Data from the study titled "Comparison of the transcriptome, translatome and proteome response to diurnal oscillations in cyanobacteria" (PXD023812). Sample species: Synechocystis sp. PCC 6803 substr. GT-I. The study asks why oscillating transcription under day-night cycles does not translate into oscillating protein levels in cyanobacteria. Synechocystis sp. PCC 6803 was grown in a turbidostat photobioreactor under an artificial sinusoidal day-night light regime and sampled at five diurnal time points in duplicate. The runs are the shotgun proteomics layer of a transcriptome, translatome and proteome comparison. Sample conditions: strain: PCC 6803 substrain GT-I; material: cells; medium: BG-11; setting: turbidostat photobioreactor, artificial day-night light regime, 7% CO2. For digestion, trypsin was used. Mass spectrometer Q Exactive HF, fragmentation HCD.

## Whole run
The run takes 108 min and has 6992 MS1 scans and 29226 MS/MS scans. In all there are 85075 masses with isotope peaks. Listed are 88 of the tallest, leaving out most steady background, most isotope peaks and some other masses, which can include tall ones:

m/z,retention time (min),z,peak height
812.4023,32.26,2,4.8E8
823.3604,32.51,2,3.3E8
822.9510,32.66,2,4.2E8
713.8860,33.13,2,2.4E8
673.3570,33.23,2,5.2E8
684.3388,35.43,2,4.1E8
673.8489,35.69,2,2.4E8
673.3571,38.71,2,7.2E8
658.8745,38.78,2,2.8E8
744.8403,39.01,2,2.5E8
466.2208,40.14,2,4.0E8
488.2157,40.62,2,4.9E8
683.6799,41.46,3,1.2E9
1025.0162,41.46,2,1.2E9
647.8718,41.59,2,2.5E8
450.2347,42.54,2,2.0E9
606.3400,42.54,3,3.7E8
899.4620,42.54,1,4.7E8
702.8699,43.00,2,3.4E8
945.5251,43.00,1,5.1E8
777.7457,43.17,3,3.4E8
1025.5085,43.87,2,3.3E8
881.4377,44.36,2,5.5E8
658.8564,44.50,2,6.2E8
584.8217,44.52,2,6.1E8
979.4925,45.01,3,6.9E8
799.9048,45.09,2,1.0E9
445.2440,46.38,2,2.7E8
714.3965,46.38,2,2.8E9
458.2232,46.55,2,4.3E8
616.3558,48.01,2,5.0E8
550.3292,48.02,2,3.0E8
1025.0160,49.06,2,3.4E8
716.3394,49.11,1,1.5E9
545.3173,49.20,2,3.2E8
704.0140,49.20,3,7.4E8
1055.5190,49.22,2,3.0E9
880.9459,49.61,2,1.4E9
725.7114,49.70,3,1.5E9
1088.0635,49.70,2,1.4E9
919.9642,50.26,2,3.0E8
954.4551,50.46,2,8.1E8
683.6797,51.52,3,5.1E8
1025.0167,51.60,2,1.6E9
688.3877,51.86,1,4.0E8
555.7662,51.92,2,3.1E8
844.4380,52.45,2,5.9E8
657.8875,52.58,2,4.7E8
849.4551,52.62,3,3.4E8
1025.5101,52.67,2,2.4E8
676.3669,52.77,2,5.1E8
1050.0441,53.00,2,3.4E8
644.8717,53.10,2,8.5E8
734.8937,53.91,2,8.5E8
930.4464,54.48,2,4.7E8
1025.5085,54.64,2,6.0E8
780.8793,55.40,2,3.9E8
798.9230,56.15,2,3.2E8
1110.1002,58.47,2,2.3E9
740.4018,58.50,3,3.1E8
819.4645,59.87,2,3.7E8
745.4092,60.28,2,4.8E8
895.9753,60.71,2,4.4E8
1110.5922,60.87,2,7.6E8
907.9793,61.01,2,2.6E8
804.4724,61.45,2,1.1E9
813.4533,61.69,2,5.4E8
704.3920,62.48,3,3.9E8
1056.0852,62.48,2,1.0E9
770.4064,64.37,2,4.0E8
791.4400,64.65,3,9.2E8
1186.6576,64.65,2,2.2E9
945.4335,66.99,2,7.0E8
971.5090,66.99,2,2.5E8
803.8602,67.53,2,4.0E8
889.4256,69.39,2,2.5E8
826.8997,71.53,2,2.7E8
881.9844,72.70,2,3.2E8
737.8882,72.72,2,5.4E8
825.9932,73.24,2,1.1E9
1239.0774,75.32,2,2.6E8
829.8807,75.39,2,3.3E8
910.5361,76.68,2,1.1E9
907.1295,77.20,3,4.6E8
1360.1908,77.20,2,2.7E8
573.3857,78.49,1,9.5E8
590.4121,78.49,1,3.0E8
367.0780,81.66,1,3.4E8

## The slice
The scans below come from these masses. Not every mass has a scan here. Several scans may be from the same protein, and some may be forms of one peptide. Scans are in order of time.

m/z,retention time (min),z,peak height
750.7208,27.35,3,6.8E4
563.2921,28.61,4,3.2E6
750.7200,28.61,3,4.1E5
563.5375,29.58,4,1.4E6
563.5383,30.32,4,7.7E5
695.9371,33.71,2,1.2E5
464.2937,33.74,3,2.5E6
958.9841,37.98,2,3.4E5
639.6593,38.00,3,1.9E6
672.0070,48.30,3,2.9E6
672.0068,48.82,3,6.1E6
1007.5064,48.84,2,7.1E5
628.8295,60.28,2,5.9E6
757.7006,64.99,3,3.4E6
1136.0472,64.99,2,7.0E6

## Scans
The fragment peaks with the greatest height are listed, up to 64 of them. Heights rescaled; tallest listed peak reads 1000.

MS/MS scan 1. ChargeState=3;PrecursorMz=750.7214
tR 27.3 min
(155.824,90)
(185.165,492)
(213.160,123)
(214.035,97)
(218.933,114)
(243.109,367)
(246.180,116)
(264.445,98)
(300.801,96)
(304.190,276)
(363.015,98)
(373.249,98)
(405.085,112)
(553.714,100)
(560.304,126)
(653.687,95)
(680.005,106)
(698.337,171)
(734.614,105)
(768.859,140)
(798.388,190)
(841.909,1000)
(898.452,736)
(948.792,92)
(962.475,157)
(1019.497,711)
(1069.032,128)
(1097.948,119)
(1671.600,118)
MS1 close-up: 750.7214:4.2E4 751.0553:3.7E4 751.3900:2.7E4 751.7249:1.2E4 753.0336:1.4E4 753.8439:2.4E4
Proposed peptide: LVNQLSSLPDRNTHN(deam)GQEVK 0.80; alternatively LVNQLSSLPDRN(deam)THNGQEVK 0.10
Same sequence; the site is what is uncertain.
Peak assignments for the first candidate: 841.909 (y15^2), 898.452 (y16^2), 1019.497 (y18^2), 185.165 (a2), 243.109 (internal-NQ), 798.388 (y14^2), 698.337 (y12^2), 962.475 (y17^2), 1069.032 (y19^2), 560.304 (y5), 213.160 (b2), 246.180 (y2), 680.005 (y18^3)

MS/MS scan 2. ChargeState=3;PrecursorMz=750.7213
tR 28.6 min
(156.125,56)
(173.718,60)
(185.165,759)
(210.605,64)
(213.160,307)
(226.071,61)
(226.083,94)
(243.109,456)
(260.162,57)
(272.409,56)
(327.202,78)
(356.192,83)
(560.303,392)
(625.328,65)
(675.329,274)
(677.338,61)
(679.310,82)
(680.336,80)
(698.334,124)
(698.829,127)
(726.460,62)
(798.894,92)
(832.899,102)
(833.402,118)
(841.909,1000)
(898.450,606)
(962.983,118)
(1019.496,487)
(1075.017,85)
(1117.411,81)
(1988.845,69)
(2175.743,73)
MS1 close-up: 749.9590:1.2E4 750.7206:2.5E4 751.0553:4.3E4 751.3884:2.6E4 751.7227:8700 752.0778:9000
Proposed peptide: LVNQLSSLPDRNTHN(deam)GQEVK 0.90
Peak assignments: 841.909 (y15^2), 185.165 (a2), 898.450 (y16^2), 1019.496 (y18^2), 243.109 (internal-NQ), 560.303 (y5), 213.160 (b2), 675.329 (y6), 698.829 (y12^2 iso1), 698.334 (y12^2), 833.402 (y15-NH3^2), 832.899 (y15-H2O^2), 356.192 (internal-NQL), 327.202 (b3)

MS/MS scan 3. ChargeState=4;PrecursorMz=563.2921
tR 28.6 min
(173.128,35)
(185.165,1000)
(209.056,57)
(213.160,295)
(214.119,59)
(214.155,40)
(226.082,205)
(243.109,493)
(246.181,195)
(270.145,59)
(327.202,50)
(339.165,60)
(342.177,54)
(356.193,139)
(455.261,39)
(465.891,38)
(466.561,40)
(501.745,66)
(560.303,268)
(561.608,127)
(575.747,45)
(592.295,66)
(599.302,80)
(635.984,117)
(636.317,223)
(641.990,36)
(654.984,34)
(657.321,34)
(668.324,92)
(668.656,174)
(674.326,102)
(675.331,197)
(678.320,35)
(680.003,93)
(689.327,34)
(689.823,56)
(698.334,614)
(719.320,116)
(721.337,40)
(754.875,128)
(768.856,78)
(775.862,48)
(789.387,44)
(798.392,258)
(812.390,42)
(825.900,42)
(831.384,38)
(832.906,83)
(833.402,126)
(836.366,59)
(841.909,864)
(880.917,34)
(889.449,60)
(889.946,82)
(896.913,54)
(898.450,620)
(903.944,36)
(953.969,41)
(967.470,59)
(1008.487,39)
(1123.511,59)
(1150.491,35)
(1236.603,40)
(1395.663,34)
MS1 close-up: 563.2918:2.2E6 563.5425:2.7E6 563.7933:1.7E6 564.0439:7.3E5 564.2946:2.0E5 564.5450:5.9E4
Same neutral mass as scan 2, at another charge and at about the same time. The peaks in common include scan 2's b2, b3, y5, y6, y12^2, y15^2 and y16^2.
Proposed peptide: LVNQLSSLPDRNTHN(deam)GQEVK 0.99
Peak assignments: 185.165 (a2), 841.909 (y15^2), 898.450 (y16^2), 698.334 (y12^2), 243.109 (internal-NQ), 213.160 (b2), 560.303 (y5), 798.392 (y14^2), 675.331 (y6), 246.181 (y2), 356.193 (internal-NQL), 754.875 (y13^2), 561.608 (y15^3), 833.402 (y15-NH3^2), 680.003 (y18^3), 832.906 (y15-H2O^2), 889.946 (y16-H2O^2 iso1), 599.302 (y16^3), 592.295 (y10^2), 889.449 (y16-H2O^2), 214.119 (internal-VN), 689.823 (y12-NH3^2), 342.177 (internal-VNQ), 327.202 (b3), 789.387 (y14-H2O^2), 812.390 (y7), 953.969 (y17-NH3^2), 721.337 (internal-PDRNTH), 455.261 (b4), 465.891 (y12^3), 641.990 (y17^3), 657.321 (y6-H2O), 1395.663 (y12), 689.327 (y12-H2O^2)

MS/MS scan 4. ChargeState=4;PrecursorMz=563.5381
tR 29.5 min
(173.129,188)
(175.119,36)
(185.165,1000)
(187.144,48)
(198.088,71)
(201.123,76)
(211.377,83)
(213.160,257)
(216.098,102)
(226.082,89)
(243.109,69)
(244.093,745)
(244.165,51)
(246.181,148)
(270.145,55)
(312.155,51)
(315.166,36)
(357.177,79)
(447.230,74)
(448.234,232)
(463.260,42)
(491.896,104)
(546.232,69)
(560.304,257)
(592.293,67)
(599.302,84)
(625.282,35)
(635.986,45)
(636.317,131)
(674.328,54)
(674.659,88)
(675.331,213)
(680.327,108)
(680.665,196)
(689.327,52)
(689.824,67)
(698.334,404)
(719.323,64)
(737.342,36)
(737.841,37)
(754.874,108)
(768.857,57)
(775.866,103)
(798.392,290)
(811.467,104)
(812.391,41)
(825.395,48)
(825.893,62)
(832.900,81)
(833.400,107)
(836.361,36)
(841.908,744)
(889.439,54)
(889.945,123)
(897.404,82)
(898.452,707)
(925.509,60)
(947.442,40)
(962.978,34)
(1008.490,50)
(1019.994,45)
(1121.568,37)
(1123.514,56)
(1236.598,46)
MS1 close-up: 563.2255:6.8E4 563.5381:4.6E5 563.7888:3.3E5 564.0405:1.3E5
Relative to scan 2, the neutral mass is about 0.98 Da heavier. Recurring here: that scan's b2, y5, y6, y12^2, y15^2 and y16^2. Moved by the same mass, divided by the ion's charge: that scan's y18^2 to 1019.994.
Proposed peptide: LVN(deam)QLSSLPDRNTHN(deam)GQEVK 0.75; alternatively LVNQ(deam)LSSLPDRNTHN(deam)GQEVK 0.20
Same sequence; the site is what is uncertain.
Peak assignments for the first candidate: 185.165 (a2), 244.093 (internal-N(deam)Q), 841.908 (y15^2), 898.452 (y16^2), 698.334 (y12^2), 798.392 (y14^2), 560.304 (y5), 213.160 (b2), 675.331 (y6), 680.665 (y18^3 iso1), 173.129 (internal-LS-CO), 246.181 (y2), 889.945 (y16-NH3^2), 754.874 (y13^2), 680.327 (y18^3), 833.400 (y15-NH3^2), 216.098 (internal-NT), 599.302 (y16^3), 832.900 (y15-H2O^2), 357.177 (internal-N(deam)QL), 201.123 (internal-LS), 198.088 (internal-NT-H2O), 689.824 (y12-NH3^2), 592.293 (y10^2), 889.439 (y16-H2O^2), 689.327 (y12-H2O^2), 1019.994 (y18^2), 812.391 (y7)

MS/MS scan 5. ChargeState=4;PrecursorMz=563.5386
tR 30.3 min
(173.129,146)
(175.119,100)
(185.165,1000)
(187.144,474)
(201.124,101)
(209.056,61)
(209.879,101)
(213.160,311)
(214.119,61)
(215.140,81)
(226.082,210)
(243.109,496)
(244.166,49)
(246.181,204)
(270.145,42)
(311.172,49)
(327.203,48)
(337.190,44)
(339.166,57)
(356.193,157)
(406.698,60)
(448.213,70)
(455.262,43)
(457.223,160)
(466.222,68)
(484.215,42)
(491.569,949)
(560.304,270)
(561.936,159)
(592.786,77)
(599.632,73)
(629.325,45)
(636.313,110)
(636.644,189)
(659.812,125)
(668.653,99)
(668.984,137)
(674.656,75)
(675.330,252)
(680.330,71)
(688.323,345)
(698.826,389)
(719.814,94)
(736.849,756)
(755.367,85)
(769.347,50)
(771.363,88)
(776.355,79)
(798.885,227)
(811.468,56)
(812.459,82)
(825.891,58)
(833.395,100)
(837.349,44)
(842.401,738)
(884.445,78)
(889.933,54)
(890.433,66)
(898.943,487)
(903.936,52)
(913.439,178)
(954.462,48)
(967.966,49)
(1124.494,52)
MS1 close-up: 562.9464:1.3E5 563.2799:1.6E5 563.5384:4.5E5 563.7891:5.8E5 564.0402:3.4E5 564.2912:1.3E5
Against scan 2, the neutral mass is about 0.98 Da heavier. Recurring here: that scan's b2, b3, y5 and y6. Shifted by that mass, divided by the ion's charge: that scan's y12^2 to 698.826, y15^2 to 842.401, y16^2 to 898.943.
Proposed peptide: LVNQLSSLPDRN(deam)THN(deam)GQEVK 0.95
Peak assignments: 185.165 (a2), 842.401 (y15^2), 243.109 (internal-NQ), 898.943 (y16^2), 698.826 (y12^2), 213.160 (b2), 560.304 (y5), 675.330 (y6), 798.885 (y14^2), 246.181 (y2), 913.439 (y8), 457.223 (y8^2), 561.936 (y15^3), 356.193 (internal-NQL), 173.129 (internal-LS-CO), 201.124 (internal-LS), 833.395 (y15-H2O^2), 755.367 (y13^2), 592.786 (y10^2), 599.632 (y16^3), 680.330 (y18^3), 448.213 (y8-H2O^2), 466.222 (y12^3), 890.433 (y16-NH3^2), 214.119 (internal-VN), 406.698 (y7^2), 889.933 (y16-H2O^2), 954.462 (y17-NH3^2), 327.203 (b3), 455.262 (b4), 484.215 (internal-PDRN(deam))

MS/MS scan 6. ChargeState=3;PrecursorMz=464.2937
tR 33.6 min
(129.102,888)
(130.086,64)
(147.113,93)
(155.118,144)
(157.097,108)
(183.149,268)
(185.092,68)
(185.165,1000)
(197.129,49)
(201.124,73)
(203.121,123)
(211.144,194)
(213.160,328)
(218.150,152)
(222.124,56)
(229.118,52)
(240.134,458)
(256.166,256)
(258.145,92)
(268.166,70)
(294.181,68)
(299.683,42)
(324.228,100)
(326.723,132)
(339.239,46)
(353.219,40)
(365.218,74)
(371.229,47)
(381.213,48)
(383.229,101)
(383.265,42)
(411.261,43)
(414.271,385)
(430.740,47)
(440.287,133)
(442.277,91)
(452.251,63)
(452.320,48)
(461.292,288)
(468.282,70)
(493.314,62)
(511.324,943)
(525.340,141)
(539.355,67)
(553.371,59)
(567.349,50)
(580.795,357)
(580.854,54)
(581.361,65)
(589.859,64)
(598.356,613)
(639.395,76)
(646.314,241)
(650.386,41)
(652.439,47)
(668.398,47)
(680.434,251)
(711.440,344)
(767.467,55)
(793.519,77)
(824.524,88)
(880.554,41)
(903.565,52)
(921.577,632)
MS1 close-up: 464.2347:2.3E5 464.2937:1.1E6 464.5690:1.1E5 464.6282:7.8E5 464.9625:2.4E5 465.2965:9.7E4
Proposed peptide: LVEKPILSPPVAK 0.99
Peak assignments: 185.165 (a2), 511.324 (y5), 129.102 (y1-H2O), 921.577 (y9), 598.356 (y6), 240.134 (internal-EK-H2O), 414.271 (y4), 711.440 (y7), 213.160 (b2), 461.292 (y9^2), 183.149 (internal-PI-CO), 256.166 (y5^2), 680.434 (b6), 211.144 (internal-PI), 218.150 (y2), 525.340 (y10^2), 157.097 (internal-SP-CO), 324.228 (internal-PIL), 147.113 (y1), 258.145 (internal-EK), 824.524 (y8), 793.519 (b7), 639.395 (y12^2), 365.218 (internal-PPVA), 201.124 (y2-NH3), 268.166 (internal-PVA), 468.282 (internal-EKPI), 185.092 (internal-SP), 294.181 (internal-PPV), 539.355 (a5), 581.361 (y11-H2O^2 iso1), 130.086 (y1-NH3), 589.859 (y11^2), 580.854 (y11-H2O^2), 229.118 (internal-VE), 903.565 (y9-H2O), 567.349 (b5), 197.129 (internal-PV), 381.213 (internal-SPPV), 452.320 (internal-KPIL), 652.439 (a6), 339.239 (internal-KPI), 411.261 (internal-PILS), 299.683 (y6^2), 880.554 (b8)

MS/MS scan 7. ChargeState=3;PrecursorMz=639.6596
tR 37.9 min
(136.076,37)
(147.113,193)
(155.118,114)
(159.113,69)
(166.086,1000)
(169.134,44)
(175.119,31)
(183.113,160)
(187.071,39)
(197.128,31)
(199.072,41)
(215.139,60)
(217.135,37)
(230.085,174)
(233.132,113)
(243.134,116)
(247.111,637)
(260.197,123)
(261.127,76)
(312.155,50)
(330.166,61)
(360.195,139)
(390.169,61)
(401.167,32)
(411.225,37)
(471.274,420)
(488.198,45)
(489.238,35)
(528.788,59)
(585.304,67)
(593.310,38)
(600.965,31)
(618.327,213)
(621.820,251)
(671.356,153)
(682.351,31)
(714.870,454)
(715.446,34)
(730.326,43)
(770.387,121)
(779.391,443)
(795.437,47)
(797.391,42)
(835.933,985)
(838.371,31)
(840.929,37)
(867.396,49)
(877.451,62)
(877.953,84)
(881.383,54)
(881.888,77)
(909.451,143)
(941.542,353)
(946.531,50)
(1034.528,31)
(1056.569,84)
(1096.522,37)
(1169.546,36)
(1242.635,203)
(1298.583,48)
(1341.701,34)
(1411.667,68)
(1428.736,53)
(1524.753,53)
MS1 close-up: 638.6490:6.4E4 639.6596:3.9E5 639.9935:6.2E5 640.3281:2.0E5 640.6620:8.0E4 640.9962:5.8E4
Proposed peptide: VM(ox)LESVGEDPEREGLLK 0.99
Peak assignments: 835.933 (y15^2), 247.111 (b2), 714.870 (y13^2), 779.391 (y14^2), 471.274 (y8^2), 941.542 (y8), 621.820 (y11^2), 618.327 (precursor-CH4SO^3), 1242.635 (y11), 147.113 (y1), 183.113 (b2-CH4SO), 671.356 (y12^2), 909.451 (y16^2), 360.195 (b3), 260.197 (y2), 770.387 (y14-H2O^2), 243.134 (internal-LE), 233.132 (internal-M(ox)L-CO), 877.953 (y16-CH4SO^2 iso1), 1056.569 (y9), 261.127 (internal-M(ox)L), 877.451 (y16-CH4SO^2), 390.169 (internal-M(ox)LE), 330.166 (internal-LES), 215.139 (internal-LE-CO), 528.788 (y9^2), 1428.736 (y13), 312.155 (internal-LES-H2O), 187.071 (internal-GE), 593.310 (y10^2), 489.238 (b4), 1341.701 (y12), 715.446 (y6), 401.167 (internal-VGED), 682.351 (internal-PEREGL)

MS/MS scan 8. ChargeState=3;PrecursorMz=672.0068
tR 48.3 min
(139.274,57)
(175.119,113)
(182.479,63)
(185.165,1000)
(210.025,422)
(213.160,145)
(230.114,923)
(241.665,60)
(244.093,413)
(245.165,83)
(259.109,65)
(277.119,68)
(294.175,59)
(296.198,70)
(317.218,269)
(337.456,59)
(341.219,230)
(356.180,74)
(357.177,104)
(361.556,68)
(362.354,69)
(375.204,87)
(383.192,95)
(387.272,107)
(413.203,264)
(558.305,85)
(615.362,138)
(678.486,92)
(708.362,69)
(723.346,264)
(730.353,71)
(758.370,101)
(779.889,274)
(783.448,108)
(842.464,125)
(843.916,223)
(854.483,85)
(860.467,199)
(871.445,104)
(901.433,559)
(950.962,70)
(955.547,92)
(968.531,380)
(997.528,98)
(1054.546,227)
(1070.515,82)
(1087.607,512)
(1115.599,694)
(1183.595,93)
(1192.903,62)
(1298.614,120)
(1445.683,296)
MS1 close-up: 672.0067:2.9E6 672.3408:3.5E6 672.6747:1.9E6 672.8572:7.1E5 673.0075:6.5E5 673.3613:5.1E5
Proposed peptide: LVN(deam)GAIFDEGHNEMVLVR 0.90
Peak assignments: 185.165 (a2), 901.433 (y16^2), 244.093 (internal-N(deam)GA), 1445.683 (y12), 779.889 (y13^2), 723.346 (y12^2), 1054.546 (y9), 843.916 (y15^2), 860.467 (y7), 213.160 (b2), 842.464 (y7-H2O), 1298.614 (y11), 175.119 (y1), 387.272 (y3), 357.177 (internal-N(deam)GAI), 997.528 (y8), 1183.595 (y10), 950.962 (y17^2)

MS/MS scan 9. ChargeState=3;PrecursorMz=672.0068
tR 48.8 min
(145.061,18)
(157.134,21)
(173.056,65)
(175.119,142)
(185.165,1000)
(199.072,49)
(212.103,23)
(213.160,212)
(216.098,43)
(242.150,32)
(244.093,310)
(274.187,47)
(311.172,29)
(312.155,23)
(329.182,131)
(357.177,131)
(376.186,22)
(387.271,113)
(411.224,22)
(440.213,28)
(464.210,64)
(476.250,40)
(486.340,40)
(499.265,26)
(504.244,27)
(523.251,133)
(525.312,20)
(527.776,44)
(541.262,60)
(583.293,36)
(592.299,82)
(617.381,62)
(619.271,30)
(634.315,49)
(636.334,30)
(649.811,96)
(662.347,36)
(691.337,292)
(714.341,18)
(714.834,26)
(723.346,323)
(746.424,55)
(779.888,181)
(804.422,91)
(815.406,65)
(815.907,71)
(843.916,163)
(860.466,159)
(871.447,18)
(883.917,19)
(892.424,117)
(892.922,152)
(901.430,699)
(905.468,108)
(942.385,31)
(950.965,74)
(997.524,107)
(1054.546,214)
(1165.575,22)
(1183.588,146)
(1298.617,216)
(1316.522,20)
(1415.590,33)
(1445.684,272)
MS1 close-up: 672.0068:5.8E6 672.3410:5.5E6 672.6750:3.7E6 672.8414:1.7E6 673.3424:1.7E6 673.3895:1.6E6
The same precursor as scan 8. Shared peaks include that scan's y10, y11, y12, y12^2, y13^2, y15^2, y16^2 and y17^2.
Proposed peptide: LVN(deam)GAIFDEGHNEMVLVR 0.99
Peak assignments: 185.165 (a2), 901.430 (y16^2), 723.346 (y12^2), 244.093 (internal-NE), 1445.684 (y12), 1298.617 (y11), 1054.546 (y9), 213.160 (b2), 779.888 (y13^2), 843.916 (y15^2), 860.466 (y7), 892.922 (y16-NH3^2), 1183.588 (y10), 175.119 (y1), 357.177 (internal-N(deam)GAI), 892.424 (y16-H2O^2), 387.271 (y3), 997.524 (y8), 649.811 (y11^2), 592.299 (y10^2), 950.965 (y17^2), 815.907 (y14^2 iso1), 815.406 (y14^2), 173.056 (internal-N(deam)G), 617.381 (y5), 746.424 (y6), 634.315 (y17^3), 274.187 (y2), 527.776 (y9^2), 216.098 (internal-NE-CO), 486.340 (y4), 583.293 (y10-H2O^2), 242.150 (internal-GAI), 499.265 (y8^2), 714.834 (y12-NH3^2), 376.186 (internal-IFD), 1165.575 (y10-H2O), 714.341 (y12-H2O^2), 145.061 (internal-N(deam)G-CO)

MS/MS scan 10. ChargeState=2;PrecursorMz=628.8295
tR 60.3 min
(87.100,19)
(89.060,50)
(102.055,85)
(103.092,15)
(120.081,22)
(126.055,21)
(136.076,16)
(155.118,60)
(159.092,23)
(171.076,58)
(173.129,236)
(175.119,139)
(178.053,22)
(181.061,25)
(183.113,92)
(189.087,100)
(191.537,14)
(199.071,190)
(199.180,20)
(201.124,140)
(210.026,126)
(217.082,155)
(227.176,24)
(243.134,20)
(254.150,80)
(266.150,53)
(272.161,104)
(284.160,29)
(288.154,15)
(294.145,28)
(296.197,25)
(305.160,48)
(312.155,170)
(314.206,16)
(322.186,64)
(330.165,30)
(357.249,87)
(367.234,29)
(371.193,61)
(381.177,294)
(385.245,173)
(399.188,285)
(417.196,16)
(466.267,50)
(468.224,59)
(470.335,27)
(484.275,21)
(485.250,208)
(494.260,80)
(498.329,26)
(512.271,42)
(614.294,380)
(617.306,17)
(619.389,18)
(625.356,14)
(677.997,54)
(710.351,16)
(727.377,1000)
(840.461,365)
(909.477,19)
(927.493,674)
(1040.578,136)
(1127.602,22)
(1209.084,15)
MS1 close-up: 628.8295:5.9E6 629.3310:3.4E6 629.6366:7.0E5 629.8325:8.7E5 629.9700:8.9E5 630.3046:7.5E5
Proposed peptide: ESLSILEYFR 0.99
Peak assignments: 727.377 (y5), 927.493 (y7), 614.294 (y4), 840.461 (y6), 399.188 (b4-H2O), 173.129 (internal-SL-CO), 485.250 (y3), 199.071 (b2-H2O), 312.155 (b3-H2O), 217.082 (b2), 201.124 (internal-SL), 175.119 (y1), 1040.578 (y8), 189.087 (a2), 183.113 (internal-SL-H2O), 102.055 (a1), 322.186 (y2), 468.224 (y3-NH3), 305.160 (y2-NH3), 512.271 (b5-H2O), 330.165 (b3), 296.197 (internal-LSI-H2O), 227.176 (internal-IL), 120.081 (imm F), 1127.602 (y9), 243.134 (internal-LE), 199.180 (internal-IL-CO), 909.477 (y7-H2O), 417.196 (b4), 136.076 (imm Y), 314.206 (internal-LSI), 710.351 (y5-NH3), 288.154 (internal-SLS), 625.356 (b6-H2O)

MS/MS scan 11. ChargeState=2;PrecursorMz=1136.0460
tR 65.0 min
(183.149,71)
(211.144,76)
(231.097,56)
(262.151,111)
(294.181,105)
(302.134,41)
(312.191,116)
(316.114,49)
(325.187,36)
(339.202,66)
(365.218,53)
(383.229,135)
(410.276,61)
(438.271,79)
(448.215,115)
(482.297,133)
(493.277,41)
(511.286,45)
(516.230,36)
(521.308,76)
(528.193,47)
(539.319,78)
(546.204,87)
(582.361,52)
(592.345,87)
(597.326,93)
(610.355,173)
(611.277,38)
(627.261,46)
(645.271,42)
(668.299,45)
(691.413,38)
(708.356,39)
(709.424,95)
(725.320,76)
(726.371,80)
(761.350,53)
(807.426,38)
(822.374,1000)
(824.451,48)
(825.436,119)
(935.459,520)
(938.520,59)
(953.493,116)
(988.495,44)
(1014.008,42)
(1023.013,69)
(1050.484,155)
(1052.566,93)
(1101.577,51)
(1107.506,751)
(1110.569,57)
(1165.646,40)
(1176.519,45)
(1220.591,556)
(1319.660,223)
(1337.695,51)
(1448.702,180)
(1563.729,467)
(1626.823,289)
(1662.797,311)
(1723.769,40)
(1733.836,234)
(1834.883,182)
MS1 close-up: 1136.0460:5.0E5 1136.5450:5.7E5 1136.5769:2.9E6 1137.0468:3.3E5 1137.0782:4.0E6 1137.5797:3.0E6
Proposed peptide: TEAEDVPEDAIIEDLENLQK 0.90
Peak assignments: 1626.823 (y14), 546.204 (b5), 231.097 (b2), 1101.577 (y9), 528.193 (b5-H2O), 627.261 (b6-H2O), 988.495 (y8), 645.271 (b6), 302.134 (b3)

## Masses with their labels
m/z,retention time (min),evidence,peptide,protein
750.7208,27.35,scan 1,LVNQLSSLPDRNTHN(deam)GQEVK (site uncertain),folE
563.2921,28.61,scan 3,LVNQLSSLPDRNTHN(deam)GQEVK,folE
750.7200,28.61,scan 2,LVNQLSSLPDRNTHN(deam)GQEVK,folE
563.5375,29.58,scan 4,LVN(deam)QLSSLPDRNTHN(deam)GQEVK (site uncertain),folE
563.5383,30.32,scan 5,LVNQLSSLPDRN(deam)THN(deam)GQEVK,folE
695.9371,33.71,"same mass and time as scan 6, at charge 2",LVEKPILSPPVAK,rne
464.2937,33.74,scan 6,LVEKPILSPPVAK,rne
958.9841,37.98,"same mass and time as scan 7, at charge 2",VM(ox)LESVGEDPEREGLLK,folE
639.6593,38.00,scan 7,VM(ox)LESVGEDPEREGLLK,folE
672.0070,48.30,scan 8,LVN(deam)GAIFDEGHNEMVLVR,folE
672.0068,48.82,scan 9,LVN(deam)GAIFDEGHNEMVLVR,folE
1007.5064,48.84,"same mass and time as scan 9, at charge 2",LVN(deam)GAIFDEGHNEMVLVR,folE
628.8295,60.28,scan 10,ESLSILEYFR,rne
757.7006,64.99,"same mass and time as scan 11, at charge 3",TEAEDVPEDAIIEDLENLQK,rne
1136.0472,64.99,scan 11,TEAEDVPEDAIIEDLENLQK,rne

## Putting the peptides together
- Scans 1, 2, 3, 4, 5, 7, 8 and 9: 3 peptides of GTP cyclohydrolase 1 (folE, Q55759). These scans cover residues 18-37, 56-72 and 95-112 of its 234 residues.
- Scans 6, 10 and 11: 3 peptides of Ribonuclease E (rne, P72656). These scans cover residues 161-180, 254-263 and 431-443 of its 674 residues.